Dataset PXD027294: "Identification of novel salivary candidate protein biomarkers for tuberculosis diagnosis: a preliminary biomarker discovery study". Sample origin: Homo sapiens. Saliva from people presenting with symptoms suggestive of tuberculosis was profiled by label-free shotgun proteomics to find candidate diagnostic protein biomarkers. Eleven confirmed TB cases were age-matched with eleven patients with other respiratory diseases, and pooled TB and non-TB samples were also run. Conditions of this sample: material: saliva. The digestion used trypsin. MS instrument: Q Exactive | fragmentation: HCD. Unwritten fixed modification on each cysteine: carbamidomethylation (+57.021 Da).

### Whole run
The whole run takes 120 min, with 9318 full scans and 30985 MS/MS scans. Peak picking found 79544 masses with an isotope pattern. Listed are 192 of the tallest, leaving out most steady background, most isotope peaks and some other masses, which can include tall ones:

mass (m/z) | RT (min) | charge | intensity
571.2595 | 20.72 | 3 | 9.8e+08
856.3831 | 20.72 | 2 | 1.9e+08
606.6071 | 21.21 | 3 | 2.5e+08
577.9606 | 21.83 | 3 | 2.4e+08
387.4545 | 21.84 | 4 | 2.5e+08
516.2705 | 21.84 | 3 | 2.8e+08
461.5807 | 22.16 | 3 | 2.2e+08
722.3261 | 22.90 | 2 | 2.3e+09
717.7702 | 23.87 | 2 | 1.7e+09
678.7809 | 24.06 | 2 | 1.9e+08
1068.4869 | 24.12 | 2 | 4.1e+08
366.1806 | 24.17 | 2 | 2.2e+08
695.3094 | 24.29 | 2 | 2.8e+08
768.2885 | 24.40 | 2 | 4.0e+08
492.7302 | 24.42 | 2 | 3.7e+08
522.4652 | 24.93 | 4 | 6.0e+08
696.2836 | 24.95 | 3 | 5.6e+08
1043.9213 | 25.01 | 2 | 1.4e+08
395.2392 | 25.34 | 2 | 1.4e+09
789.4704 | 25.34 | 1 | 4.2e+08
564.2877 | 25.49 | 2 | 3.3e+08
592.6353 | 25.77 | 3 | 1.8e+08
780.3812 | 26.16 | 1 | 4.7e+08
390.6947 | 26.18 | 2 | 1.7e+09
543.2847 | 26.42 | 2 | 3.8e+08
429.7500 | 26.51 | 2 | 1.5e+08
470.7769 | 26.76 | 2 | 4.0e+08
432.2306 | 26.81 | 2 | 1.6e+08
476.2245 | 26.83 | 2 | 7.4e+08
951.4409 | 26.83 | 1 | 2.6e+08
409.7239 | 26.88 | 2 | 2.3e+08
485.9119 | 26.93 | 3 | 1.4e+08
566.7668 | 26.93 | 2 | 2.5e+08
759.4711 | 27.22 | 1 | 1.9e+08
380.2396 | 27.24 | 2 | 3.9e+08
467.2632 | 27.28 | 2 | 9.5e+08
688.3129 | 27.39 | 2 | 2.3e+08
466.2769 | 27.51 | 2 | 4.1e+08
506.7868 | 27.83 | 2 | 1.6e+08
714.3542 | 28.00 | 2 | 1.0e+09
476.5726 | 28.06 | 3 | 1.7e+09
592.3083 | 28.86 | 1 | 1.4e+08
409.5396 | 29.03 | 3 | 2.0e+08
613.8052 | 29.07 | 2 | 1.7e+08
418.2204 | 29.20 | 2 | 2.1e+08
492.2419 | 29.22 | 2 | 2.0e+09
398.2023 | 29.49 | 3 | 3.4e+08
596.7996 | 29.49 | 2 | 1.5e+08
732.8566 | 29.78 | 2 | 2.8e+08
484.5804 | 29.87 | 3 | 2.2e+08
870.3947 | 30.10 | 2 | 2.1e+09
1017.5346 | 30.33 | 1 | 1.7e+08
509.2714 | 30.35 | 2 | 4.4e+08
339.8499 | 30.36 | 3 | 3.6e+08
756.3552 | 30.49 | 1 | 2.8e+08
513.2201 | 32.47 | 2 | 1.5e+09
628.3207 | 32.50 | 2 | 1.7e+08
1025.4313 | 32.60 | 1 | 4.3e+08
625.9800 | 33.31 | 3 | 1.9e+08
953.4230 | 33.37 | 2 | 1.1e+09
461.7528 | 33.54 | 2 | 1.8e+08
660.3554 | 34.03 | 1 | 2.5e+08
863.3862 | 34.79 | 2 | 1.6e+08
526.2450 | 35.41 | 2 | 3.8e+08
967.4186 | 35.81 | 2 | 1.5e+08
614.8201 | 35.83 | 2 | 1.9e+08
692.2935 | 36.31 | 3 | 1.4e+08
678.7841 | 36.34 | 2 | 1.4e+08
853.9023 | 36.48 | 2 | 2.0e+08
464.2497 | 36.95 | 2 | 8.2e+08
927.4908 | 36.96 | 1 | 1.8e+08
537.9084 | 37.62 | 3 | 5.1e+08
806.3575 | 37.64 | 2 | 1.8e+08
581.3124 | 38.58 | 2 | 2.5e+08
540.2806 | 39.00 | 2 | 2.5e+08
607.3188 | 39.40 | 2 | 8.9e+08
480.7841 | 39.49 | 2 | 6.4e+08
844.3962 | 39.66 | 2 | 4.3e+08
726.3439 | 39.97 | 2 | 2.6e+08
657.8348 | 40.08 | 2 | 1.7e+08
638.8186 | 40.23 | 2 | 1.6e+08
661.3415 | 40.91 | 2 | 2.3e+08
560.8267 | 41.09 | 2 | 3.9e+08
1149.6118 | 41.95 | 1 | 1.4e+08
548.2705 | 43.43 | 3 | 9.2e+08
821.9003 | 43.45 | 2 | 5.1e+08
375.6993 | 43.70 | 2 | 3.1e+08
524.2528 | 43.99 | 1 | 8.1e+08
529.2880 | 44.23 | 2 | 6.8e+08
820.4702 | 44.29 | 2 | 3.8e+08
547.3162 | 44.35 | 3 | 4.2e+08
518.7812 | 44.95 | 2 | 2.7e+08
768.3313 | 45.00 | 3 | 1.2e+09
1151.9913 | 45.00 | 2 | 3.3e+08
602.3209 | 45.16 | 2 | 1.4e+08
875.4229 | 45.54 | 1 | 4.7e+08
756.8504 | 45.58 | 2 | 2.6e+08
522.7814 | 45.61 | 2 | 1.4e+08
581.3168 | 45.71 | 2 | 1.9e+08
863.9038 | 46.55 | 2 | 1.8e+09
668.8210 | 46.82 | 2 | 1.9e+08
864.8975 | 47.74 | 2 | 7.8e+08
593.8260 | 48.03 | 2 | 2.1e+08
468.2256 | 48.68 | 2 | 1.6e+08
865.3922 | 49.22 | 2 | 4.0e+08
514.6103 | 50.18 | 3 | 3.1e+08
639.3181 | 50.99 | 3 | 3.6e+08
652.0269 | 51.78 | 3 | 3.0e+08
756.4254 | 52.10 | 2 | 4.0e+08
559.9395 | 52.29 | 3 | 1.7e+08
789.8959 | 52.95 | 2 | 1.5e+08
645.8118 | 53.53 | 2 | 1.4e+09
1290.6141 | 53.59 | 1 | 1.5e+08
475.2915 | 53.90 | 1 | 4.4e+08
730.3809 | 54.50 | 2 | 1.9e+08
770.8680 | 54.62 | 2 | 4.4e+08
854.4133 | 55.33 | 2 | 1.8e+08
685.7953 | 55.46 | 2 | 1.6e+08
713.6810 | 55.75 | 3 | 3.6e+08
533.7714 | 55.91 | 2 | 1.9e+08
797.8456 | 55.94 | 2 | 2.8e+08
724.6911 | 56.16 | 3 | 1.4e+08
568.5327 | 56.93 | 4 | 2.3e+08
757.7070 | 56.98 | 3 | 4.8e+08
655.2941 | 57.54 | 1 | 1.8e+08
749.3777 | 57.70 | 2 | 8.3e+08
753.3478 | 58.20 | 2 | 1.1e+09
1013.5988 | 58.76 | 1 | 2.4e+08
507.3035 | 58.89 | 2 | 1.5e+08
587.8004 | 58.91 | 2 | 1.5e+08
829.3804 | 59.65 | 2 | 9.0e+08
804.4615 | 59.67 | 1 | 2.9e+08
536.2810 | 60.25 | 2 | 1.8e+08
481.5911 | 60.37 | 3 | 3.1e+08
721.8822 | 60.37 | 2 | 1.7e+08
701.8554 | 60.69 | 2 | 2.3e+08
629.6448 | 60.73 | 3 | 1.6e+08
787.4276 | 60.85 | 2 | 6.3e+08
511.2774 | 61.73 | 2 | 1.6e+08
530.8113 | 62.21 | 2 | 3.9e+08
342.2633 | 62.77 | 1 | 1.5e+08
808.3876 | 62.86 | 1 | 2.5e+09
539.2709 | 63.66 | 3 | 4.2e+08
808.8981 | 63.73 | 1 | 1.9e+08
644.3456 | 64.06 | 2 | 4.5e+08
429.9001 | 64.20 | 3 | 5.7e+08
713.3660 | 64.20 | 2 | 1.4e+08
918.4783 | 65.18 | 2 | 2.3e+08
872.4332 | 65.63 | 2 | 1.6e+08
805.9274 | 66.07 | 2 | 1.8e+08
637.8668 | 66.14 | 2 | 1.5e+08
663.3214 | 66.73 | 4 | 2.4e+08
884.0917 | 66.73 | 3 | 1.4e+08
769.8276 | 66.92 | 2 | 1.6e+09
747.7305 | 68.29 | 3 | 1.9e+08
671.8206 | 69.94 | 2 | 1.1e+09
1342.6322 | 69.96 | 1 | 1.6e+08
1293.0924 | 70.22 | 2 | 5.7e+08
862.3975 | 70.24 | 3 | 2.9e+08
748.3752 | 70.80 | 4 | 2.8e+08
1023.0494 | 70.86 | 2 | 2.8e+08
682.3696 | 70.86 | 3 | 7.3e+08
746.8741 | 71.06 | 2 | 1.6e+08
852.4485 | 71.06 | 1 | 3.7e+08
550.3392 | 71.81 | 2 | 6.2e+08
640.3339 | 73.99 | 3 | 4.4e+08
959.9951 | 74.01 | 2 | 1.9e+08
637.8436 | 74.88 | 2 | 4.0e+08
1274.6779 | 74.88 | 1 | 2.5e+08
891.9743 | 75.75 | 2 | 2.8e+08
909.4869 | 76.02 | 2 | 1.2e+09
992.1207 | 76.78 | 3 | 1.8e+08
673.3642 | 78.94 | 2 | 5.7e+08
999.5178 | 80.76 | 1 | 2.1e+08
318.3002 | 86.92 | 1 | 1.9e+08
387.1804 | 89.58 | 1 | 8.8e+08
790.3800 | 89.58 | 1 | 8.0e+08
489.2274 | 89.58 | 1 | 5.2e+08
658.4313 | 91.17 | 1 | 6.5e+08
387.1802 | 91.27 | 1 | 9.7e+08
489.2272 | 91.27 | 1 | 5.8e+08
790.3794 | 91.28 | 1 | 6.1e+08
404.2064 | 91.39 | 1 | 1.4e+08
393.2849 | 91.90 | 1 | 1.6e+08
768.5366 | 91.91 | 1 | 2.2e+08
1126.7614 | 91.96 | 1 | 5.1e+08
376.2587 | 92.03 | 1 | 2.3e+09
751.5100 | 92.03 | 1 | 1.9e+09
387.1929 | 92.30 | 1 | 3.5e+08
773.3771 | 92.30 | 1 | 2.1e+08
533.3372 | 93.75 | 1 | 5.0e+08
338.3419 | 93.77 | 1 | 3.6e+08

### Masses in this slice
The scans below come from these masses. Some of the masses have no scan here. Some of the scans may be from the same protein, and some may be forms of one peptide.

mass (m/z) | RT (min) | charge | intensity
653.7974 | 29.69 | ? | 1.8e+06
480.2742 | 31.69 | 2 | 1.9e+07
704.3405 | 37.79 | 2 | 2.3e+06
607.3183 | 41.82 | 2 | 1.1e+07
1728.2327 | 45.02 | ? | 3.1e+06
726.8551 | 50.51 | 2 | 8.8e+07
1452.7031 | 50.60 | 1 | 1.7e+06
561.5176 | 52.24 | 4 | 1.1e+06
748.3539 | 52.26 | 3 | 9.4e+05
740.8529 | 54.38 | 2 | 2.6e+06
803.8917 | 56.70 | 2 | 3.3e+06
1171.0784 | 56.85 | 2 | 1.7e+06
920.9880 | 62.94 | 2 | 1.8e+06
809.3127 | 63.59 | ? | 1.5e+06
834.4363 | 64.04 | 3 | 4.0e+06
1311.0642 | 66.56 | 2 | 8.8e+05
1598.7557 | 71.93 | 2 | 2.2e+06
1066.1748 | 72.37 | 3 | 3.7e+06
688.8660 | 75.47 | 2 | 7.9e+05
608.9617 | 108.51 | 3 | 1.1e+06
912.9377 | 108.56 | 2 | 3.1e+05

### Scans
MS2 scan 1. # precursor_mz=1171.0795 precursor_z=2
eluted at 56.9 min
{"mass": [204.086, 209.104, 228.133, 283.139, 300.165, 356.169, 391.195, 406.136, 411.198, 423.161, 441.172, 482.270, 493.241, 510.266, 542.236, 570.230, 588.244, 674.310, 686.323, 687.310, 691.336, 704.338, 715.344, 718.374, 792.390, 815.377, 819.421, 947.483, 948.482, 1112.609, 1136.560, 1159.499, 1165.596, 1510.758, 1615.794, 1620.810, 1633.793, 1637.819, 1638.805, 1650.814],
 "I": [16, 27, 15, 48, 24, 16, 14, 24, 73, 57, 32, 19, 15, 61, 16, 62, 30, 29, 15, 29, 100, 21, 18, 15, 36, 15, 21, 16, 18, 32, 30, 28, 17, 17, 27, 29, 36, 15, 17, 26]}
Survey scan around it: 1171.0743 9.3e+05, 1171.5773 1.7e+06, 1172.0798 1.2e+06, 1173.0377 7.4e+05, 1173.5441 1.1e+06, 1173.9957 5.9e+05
Ion assignments: {"y6": 691.336, "internal PGQQ": 411.198, "internal PGQQV": 510.266, "internal PGQ": 283.139, "b15-NH3": 1633.793, "y7": 792.390, "b5-NH3": 441.172, "b6-NH3": 588.244, "y6-NH3": 674.310, "b7-NH3": 687.310, "b15": 1650.814, "y14++": 819.421, "b7": 704.338, "y10": 1165.596, "b8-NH3": 815.377, "b7-H2O": 686.323, "y14": 1637.819, "y3-H2O": 391.195}
Sequence: QGNGTFVQTDKPLYTPGQQVY
Posterior probability: 0.60
From: Alpha-2-macroglobulin-like protein 1 (A2ML1, A8K2U0), if the peptide is right

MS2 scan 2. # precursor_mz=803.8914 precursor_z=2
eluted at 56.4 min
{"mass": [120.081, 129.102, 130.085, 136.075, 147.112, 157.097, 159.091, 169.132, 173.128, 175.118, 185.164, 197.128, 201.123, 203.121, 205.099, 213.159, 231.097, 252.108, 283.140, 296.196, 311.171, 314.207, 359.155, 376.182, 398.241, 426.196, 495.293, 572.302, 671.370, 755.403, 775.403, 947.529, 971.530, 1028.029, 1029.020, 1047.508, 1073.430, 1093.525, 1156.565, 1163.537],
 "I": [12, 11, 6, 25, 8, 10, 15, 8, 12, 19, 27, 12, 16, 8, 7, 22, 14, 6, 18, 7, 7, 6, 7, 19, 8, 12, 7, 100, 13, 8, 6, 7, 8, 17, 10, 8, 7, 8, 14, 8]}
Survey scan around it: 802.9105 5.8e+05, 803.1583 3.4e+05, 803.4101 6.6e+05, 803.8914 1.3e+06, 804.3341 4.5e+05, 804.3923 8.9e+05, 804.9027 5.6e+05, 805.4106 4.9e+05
Ion assignments: {"y5": 572.302, "a2": 185.164, "b2": 213.159, "y3": 376.182, "internal VT": 201.123, "y6": 671.370, "internal VP": 197.128, "internal PVND": 426.196, "internal VT-CO": 173.128, "F immonium": 120.081, "y1-H2O": 129.102, "y1": 147.112, "y9": 1047.508, "internal VP-CO": 169.132, "internal PVN": 311.171, "y3-NH3": 359.155, "b3-H2O": 296.196, "y1-NH3": 130.085, "b3": 314.207}
Sequence: IVTMDS[Formyl]NFVPVNDK
Posterior probability: 0.85
From: Alpha-2-macroglobulin-like protein 1 (A2ML1, A8K2U0)

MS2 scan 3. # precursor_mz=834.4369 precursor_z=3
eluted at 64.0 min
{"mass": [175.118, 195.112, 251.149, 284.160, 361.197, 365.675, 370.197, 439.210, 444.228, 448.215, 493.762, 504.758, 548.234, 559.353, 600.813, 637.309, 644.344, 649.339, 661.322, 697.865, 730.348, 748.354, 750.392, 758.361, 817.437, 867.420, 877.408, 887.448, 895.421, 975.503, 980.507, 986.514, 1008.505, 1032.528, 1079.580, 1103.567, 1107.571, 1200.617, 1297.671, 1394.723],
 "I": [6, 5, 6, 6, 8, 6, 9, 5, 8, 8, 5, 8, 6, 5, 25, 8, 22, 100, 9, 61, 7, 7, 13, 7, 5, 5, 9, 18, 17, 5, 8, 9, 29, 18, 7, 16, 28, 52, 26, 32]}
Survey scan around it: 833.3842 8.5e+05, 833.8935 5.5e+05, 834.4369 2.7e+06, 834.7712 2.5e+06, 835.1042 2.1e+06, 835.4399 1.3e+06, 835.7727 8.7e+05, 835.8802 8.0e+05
Ion assignments: {"y13++": 649.339, "y14++": 697.865, "y12": 1200.617, "y14": 1394.723, "b8": 1008.505, "b9": 1107.571, "y13": 1297.671, "y12++": 600.813, "y10": 1032.528, "b7": 895.421, "y11": 1103.567, "b3-H2O": 370.197, "b7-H2O": 877.408, "b5": 661.322, "a8": 980.507, "b7++": 448.215, "b8++": 504.758, "b6-H2O": 730.348, "b6": 748.354, "a9": 1079.580, "b6-H2O++": 365.675, "b2": 251.149, "y1": 175.118, "b4": 548.234, "y5": 559.353, "y7": 817.437, "y9": 975.503, "b7-H2O++": 439.210, "internal PP": 195.112}
Sequence: HLHCISFLVPPPAGGTEEVATIR
Posterior probability: 0.99
From: Alpha-2-macroglobulin-like protein 1 (A2ML1, A8K2U0)

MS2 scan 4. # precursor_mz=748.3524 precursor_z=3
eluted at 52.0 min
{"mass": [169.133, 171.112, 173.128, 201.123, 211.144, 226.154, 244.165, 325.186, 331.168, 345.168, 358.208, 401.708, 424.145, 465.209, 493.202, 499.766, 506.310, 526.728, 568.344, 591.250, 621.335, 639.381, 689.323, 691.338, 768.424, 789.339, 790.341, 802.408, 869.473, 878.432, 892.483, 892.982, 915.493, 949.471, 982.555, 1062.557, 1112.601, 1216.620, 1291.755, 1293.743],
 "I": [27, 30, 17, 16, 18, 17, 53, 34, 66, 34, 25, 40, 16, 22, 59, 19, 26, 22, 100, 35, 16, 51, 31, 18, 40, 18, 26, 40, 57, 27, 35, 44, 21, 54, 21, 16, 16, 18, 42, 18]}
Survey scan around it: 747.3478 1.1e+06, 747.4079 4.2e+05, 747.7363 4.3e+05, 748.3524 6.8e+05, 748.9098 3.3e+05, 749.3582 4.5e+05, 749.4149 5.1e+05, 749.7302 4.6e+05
Ion assignments: {"y8": 949.471, "b11++": 591.250, "y7": 878.432, "y4": 506.310, "b10++": 526.728, "y5": 621.335, "y9": 1062.557}
Sequence: TGHGEHFSAQELAEQDAFLR
Posterior probability: 0.90
From: Uridylate-specific endoribonuclease (ENDOU, P21128)

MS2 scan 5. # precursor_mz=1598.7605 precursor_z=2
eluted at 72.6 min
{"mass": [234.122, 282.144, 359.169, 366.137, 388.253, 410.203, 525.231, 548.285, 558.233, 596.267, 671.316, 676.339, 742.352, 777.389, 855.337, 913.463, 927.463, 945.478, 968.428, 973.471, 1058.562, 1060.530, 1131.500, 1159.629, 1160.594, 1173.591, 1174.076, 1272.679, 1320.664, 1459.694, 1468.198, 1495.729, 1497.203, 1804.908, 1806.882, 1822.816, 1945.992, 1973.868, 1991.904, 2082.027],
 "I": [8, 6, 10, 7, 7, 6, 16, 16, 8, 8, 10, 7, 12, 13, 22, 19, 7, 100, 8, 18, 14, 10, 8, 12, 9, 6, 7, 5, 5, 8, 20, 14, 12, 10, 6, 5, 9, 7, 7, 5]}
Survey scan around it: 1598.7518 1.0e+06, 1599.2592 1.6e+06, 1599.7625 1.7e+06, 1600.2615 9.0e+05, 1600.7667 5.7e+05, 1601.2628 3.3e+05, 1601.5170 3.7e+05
Ion assignments: {"y9": 945.478, "y28++": 1468.198, "internal PPSQD": 525.231, "y5": 548.285, "y10": 1058.562, "y7": 777.389, "y17": 1804.908, "b3": 359.169, "b6": 671.316, "a2": 234.122, "internal PPSQDA": 596.267, "internal PATQC": 558.233, "y28-NH3++": 1459.694, "y4": 388.253, "y9-H2O": 927.463, "y6": 676.339, "internal PPSQ": 410.203, "internal PPS": 282.144, "y12": 1272.679}
Sequence: NFPPSQDASGDLYTTS[Formyl]SQLTLPATQCLAGK
Posterior probability: 0.10
Competing matches: NFPPSQDASGDLYTTSS[Formyl]QLTLPATQCLAGK, probability 0.10; NFPPSQDASGDLYTT[Formyl]SSQLTLPATQCLAGK, probability 0.05; NFPPSQDASGDLYT[Formyl]TSSQLTLPATQCLAGK, probability 0.05
The fragments leave the site open.
From: Immunoglobulin heavy constant alpha 1 (IGHA1, P01876), if the peptide is right

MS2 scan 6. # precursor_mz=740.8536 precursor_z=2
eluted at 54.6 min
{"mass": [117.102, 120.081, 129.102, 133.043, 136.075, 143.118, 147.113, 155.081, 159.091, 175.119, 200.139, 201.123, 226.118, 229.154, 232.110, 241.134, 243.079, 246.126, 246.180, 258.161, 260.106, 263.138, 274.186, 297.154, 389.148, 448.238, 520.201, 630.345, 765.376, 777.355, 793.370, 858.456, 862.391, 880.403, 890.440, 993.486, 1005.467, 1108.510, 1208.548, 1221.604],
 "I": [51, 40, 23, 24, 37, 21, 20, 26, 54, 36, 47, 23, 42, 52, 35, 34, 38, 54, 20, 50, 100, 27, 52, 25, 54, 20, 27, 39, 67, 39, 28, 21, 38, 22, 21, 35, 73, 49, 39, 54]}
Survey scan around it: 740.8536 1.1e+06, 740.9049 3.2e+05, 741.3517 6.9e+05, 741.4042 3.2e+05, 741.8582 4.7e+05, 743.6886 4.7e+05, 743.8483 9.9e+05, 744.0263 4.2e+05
Ion assignments: {"b2": 260.106, "y7": 765.376, "y11": 1221.604, "internal CLD": 389.148, "y2-NH3": 229.154, "y10": 1108.510, "y8-H2O": 862.391, "Y immonium": 136.075, "a2": 232.110, "y9": 993.486, "internal PGYSD": 520.201, "C(cam) immonium": 133.043, "y1-H2O": 129.102, "y8": 880.403, "y2": 246.180, "y1": 147.113, "y4": 448.238}
Sequence: VCLDLS[Formyl]PGYSDVK
Posterior probability: 0.85
From: Alpha-2-macroglobulin-like protein 1 (A2ML1, A8K2U0)

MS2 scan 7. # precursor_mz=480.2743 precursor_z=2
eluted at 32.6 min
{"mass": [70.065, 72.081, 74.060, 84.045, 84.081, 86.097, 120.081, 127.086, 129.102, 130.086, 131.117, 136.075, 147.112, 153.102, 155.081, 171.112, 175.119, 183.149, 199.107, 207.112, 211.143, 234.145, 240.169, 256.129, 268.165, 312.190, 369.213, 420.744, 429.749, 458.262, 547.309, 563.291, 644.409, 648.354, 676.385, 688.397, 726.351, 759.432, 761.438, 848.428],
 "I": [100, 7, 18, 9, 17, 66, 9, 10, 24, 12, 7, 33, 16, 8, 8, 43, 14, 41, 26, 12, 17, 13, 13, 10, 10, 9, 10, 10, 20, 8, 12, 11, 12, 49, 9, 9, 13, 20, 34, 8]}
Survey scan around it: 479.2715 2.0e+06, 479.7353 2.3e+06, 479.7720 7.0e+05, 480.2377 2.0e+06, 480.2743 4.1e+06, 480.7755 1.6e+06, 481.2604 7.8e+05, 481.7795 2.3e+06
Ion assignments: {"P immonium": 70.065, "L/I immonium": 86.097, "y6": 648.354, "a2": 171.112, "internal PL-CO": 183.149, "y7": 761.438, "b2": 199.107, "y1-H2O": 129.102, "y8++": 429.749, "a1": 74.060, "K-NH3 immonium": 84.081, "internal PL": 211.143, "y1": 147.112, "y2": 234.145, "y1-NH3": 130.086, "y5": 547.309, "y8-H2O++": 420.744, "b3": 312.190, "y4-H2O": 458.262}
Sequence: TPLTAT[Formyl]LSK
Posterior probability: 0.80
From: Immunoglobulin heavy constant alpha 1 (IGHA1, P01876), if the peptide is right

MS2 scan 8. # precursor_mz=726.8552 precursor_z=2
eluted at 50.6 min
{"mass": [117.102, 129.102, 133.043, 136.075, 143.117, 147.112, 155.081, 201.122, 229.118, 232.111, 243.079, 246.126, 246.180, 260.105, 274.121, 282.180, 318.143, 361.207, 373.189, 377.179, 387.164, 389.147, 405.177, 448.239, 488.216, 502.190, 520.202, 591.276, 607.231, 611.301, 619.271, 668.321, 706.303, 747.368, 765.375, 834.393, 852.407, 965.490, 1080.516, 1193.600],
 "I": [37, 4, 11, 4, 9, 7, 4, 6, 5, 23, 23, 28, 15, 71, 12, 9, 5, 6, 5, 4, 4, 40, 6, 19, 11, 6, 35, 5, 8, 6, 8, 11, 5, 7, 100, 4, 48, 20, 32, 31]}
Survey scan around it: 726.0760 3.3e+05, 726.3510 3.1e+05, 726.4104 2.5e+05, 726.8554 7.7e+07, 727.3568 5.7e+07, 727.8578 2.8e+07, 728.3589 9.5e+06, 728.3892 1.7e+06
Compared with scan 6, the neutral mass is about 28.00 Da lighter. Recurring here: scan 6's b2, y1, y2, y4 and y7. Moved by the same mass: scan 6's y8 to 852.407, y9 to 965.490, y10 to 1080.516, y11 to 1193.600.
Ion assignments: {"y7": 765.375, "b2": 260.105, "y8": 852.407, "internal CLD": 389.147, "internal PGYSD": 520.202, "y10": 1080.516, "y11": 1193.600, "internal CL-CO": 246.126, "a2": 232.111, "y9": 965.490, "y4": 448.239, "y2": 246.180, "internal CL": 274.121, "y6": 668.321, "b4": 488.216, "C(cam) immonium": 133.043, "internal PGYSDV": 619.271, "y1": 147.112, "y7-H2O": 747.368, "internal SPGY": 405.177, "y3": 361.207, "y5": 611.301, "internal LS": 201.122, "b3": 373.189, "internal LD": 229.118, "internal PGY": 318.143, "y8-H2O": 834.393, "internal PG": 155.081, "Y immonium": 136.075, "y1-H2O": 129.102}
Sequence: VCLDLSPGYSDVK
Posterior probability: 0.99
From: Alpha-2-macroglobulin-like protein 1 (A2ML1, A8K2U0)

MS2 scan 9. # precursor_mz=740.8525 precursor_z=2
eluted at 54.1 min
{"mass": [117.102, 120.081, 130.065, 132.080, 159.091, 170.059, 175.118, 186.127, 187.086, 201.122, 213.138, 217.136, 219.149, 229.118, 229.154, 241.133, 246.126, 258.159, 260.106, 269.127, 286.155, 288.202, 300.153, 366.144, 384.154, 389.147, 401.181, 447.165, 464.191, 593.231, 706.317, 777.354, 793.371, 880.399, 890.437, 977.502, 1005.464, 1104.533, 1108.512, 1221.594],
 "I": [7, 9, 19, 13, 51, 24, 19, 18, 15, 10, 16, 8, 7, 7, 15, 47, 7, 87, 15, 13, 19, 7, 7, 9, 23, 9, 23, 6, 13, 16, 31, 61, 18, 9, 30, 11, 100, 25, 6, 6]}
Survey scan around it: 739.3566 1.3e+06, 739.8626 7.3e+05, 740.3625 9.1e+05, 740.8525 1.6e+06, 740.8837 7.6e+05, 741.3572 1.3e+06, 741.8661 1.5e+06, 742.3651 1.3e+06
Ion assignments: {"b9": 1005.464, "y7": 793.371, "y2-NH3": 229.154, "b2": 260.106, "y8": 880.399, "internal CLD": 389.147, "y10": 1108.512, "y11": 1221.594}
Sequence: VCLDLSPGYS[Formyl]DVK
Posterior probability: 0.30
Competing matches: VCLDLSPGYSDVK[Formyl], probability 0.05
The fragments leave the site open.
From: Alpha-2-macroglobulin-like protein 1 (A2ML1, A8K2U0), if the peptide is right

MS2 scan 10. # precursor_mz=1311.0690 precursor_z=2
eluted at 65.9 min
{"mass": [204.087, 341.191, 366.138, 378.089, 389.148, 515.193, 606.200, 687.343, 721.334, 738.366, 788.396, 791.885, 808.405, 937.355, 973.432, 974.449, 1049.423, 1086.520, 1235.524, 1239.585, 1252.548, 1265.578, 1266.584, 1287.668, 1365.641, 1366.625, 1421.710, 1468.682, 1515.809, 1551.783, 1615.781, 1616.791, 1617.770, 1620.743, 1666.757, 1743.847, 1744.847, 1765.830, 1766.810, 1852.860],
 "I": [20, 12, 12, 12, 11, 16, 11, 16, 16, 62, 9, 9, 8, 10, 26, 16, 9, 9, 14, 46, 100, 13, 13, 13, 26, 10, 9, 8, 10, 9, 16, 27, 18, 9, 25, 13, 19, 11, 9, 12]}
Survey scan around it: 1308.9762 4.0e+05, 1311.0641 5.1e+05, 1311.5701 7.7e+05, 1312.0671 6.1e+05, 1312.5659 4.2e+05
Ion assignments: {"y11": 1252.548, "y6": 738.366, "y12": 1365.641, "y15": 1666.757, "y6-NH3": 721.334, "internal PGCAE": 515.193, "y11-NH3": 1235.524, "y3": 341.191, "internal CGC": 378.089, "y17": 1852.860, "b3": 389.148, "b5": 606.200, "y16": 1765.830, "b8-H2O": 937.355}
Sequence: DLCGCYSVSS[Formyl]VLPGCAEPWNHGK
Posterior probability: 0.20
Competing matches: DLCGCYSVS[Formyl]SVLPGCAEPWNHGK, probability 0.20
The fragments leave the site open.
From: Immunoglobulin heavy constant alpha 1 (IGHA1, P01876), if the peptide is right

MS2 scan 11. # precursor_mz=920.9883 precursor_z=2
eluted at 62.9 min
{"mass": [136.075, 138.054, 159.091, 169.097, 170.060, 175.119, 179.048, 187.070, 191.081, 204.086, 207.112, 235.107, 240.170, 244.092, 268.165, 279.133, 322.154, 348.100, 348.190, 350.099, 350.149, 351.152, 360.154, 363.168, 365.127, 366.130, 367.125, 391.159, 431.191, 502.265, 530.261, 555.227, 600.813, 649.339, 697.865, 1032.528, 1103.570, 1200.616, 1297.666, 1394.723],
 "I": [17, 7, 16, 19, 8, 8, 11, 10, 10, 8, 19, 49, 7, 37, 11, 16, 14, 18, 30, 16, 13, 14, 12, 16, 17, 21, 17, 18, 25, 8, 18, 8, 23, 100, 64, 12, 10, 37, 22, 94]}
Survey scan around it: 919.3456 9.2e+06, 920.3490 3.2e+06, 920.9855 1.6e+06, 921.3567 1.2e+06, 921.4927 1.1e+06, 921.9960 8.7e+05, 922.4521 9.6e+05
Relative to scan 3, this peptide measures about 660.33 Da lighter. Shared peaks include that scan's y10, y11, y12, y12++, y13, y13++, y14 and y14++.
Ion assignments: {"y13++": 649.339, "y14": 1394.723, "y14++": 697.865, "b2": 235.107, "y12": 1200.616, "b3": 348.190, "y12++": 600.813, "y13": 1297.666, "internal PA": 169.097, "a2": 207.112, "y10": 1032.528, "y11": 1103.570, "y1": 175.119}
Sequence: SFLVPPPAGGTEEVATIR
Posterior probability: 0.90
From: Alpha-2-macroglobulin-like protein 1 (A2ML1, A8K2U0)

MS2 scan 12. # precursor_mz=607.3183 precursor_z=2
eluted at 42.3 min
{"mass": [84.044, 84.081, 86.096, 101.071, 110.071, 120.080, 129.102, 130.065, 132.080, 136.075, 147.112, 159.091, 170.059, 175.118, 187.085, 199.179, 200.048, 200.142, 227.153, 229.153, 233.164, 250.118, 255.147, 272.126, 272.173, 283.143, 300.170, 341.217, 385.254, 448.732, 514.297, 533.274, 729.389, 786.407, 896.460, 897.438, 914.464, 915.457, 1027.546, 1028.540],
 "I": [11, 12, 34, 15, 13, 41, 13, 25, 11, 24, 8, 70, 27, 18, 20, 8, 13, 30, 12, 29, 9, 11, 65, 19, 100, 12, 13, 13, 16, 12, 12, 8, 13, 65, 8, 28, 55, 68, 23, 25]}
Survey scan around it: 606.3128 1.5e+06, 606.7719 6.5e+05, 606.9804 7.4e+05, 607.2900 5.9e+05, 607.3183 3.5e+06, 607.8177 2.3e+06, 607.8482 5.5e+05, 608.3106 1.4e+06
Ion assignments: {"y2": 272.173, "W immonium": 159.091, "y2-NH3": 255.147, "y7": 786.407, "y8": 914.464, "L/I immonium": 86.096, "y8-NH3": 897.438, "y9": 1027.546, "y1": 175.118, "y3": 385.254, "Q immonium": 101.071, "y6": 729.389, "b2": 300.170, "y8-H2O++": 448.732, "y4": 514.297, "E-H2O immonium": 84.044, "y8-H2O": 896.460}
Sequence: WLQGSQELPR
Posterior probability: 0.99
From: Immunoglobulin heavy constant alpha 1 (IGHA1, P01876) (or a close relative)

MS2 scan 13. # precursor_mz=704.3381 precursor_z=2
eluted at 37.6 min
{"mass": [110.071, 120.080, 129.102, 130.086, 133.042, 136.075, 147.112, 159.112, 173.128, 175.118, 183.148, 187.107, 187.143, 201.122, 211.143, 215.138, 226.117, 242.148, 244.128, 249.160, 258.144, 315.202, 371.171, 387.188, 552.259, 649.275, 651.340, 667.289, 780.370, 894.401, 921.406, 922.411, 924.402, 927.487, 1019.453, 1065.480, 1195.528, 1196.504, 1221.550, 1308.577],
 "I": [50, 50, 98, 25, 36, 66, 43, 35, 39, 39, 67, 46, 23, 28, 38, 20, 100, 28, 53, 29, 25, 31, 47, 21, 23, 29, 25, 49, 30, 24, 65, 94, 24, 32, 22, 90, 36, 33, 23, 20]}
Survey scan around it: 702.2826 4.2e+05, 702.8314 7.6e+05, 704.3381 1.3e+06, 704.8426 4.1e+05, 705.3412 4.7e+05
Ion assignments: {"b3-H2O": 226.117, "y1-H2O": 129.102, "y9": 1065.480, "b3": 244.128, "F immonium": 120.080, "y5": 667.289, "b2": 187.107, "y1": 147.112, "a2": 159.112, "y6": 780.370, "y5-H2O": 649.275, "y1-NH3": 130.086, "y2-H2O": 258.144, "y4": 552.259, "y3-H2O": 387.188}
Sequence: VSGVGNNIS[Formyl]FEEK
Posterior probability: 0.90
From: Alpha-2-macroglobulin-like protein 1 (A2ML1, A8K2U0)

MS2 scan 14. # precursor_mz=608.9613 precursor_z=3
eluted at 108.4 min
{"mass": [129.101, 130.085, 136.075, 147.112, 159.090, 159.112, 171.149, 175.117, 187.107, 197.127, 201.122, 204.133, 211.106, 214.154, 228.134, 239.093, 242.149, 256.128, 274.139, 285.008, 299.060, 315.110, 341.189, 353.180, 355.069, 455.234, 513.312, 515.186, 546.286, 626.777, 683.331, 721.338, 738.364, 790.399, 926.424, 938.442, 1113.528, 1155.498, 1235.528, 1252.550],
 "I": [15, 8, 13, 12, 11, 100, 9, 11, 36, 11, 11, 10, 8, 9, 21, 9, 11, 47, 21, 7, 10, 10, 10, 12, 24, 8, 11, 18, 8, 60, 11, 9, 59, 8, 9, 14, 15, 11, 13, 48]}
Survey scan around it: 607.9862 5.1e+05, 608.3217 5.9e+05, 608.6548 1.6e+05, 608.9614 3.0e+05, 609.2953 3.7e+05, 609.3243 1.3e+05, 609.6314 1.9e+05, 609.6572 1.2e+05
Ion assignments: {"a2": 159.112, "y11++": 626.777, "y6": 738.364, "y11": 1252.550, "b3-H2O": 256.128, "b2": 187.107, "b3": 274.139, "internal PGCAE": 515.186, "y1-H2O": 129.101, "y8": 938.442, "y11-NH3": 1235.528, "y1": 147.112, "y10": 1155.498, "W immonium": 159.090, "y3": 341.189, "y2": 204.133, "internal PGC": 315.110, "y6-NH3": 721.338, "y1-NH3": 130.085, "y4": 455.234}
Sequence: SVSSVLPGCAEPWNHGK
Posterior probability: 0.99
From: Immunoglobulin heavy constant alpha 1 (IGHA1, P01876)

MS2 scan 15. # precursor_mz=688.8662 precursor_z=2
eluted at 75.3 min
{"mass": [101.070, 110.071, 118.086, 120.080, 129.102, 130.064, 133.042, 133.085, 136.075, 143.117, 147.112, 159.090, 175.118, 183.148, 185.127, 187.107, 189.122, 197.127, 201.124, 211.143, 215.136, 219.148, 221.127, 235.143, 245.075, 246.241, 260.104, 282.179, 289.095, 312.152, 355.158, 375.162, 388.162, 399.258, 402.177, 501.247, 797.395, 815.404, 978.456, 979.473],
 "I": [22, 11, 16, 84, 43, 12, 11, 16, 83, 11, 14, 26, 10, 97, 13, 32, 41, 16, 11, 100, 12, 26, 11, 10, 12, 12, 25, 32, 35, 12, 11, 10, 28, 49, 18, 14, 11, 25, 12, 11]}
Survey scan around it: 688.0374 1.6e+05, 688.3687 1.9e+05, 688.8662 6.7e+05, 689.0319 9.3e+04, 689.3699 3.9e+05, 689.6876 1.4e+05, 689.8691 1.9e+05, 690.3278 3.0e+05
Ion assignments: {"Y immonium": 136.075, "y4": 399.258, "y2": 189.122, "internal PLA": 282.179, "b3": 388.162, "b8": 815.404, "b2": 260.104, "Q immonium": 101.070, "internal CQL": 402.177, "y1": 118.086, "b4": 501.247, "b9": 978.456, "C(cam) immonium": 133.042, "b8-H2O": 797.395, "internal GGYP": 375.162}
Sequence: VCQLSLGGYPLAV
Posterior probability: 0.99
From: Uridylate-specific endoribonuclease (ENDOU, P21128)

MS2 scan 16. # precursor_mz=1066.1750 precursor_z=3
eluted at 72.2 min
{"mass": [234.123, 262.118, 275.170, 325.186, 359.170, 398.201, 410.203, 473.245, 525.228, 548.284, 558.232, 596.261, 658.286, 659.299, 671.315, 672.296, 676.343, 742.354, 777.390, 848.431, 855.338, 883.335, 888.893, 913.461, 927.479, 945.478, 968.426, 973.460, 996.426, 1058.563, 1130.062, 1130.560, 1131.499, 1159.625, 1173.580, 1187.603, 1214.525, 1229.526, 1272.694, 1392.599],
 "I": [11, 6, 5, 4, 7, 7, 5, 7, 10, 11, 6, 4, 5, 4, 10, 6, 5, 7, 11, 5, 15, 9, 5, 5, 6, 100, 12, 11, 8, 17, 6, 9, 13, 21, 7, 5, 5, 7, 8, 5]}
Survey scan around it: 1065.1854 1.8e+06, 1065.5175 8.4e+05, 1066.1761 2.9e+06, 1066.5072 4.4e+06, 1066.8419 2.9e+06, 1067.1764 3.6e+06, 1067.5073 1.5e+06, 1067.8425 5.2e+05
Ion assignments: no ion series assigned
Sequence: no peptide assigned

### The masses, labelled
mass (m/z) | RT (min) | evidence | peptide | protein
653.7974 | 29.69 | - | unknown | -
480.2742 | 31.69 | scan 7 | TPLTAT[Formyl]LSK (uncertain) | IGHA1, if the peptide is right
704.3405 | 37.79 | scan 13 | VSGVGNNIS[Formyl]FEEK | A2ML1
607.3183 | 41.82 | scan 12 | WLQGSQELPR | IGHA1 (or a close relative)
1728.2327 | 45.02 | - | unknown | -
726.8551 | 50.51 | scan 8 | VCLDLSPGYSDVK | A2ML1
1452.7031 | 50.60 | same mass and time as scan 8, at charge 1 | VCLDLSPGYSDVK | A2ML1
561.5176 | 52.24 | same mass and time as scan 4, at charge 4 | TGHGEHFSAQELAEQDAFLR | ENDOU
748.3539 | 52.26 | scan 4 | TGHGEHFSAQELAEQDAFLR | ENDOU
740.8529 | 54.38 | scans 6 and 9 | VCLDLS[Formyl]PGYSDVK | A2ML1
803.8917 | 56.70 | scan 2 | IVTMDS[Formyl]NFVPVNDK | A2ML1
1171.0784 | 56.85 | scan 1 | QGNGTFVQTDKPLYTPGQQVY (uncertain) | A2ML1, if the peptide is right
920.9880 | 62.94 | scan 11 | SFLVPPPAGGTEEVATIR | A2ML1
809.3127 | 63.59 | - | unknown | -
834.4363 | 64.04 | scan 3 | HLHCISFLVPPPAGGTEEVATIR | A2ML1
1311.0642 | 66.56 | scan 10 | DLCGCYSVSS[Formyl]VLPGCAEPWNHGK (only a guess) | IGHA1, if the peptide is right
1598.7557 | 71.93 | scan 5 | NFPPSQDASGDLYTTS[Formyl]SQLTLPATQCLAGK (only a guess) | IGHA1, if the peptide is right
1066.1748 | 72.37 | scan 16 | unknown | -
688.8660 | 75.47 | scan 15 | VCQLSLGGYPLAV | ENDOU
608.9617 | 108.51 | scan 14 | SVSSVLPGCAEPWNHGK | IGHA1
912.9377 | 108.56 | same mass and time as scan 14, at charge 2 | SVSSVLPGCAEPWNHGK | IGHA1

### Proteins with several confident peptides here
- Scans 2, 3, 6, 8, 11 and 13: 5 peptides of Alpha-2-macroglobulin-like protein 1 (A2ML1, A8K2U0). These scans cover residues 39-51, 75-110 and 141-154 of its 1454 residues. Scans 1 and 9 may belong here too.
- Scans 4 and 15: 2 peptides of Uridylate-specific endoribonuclease (ENDOU, P21128). These scans cover residues 213-232 and 372-384 of its 410 residues.
- Scans 12 and 14: 2 peptides of Immunoglobulin heavy constant alpha 1 (IGHA1, P01876). These scans cover residues 184-200 and 264-273 of its 398 residues. 1 of the peptides could also come from a close relative. Scans 5, 7 and 10 may belong here too.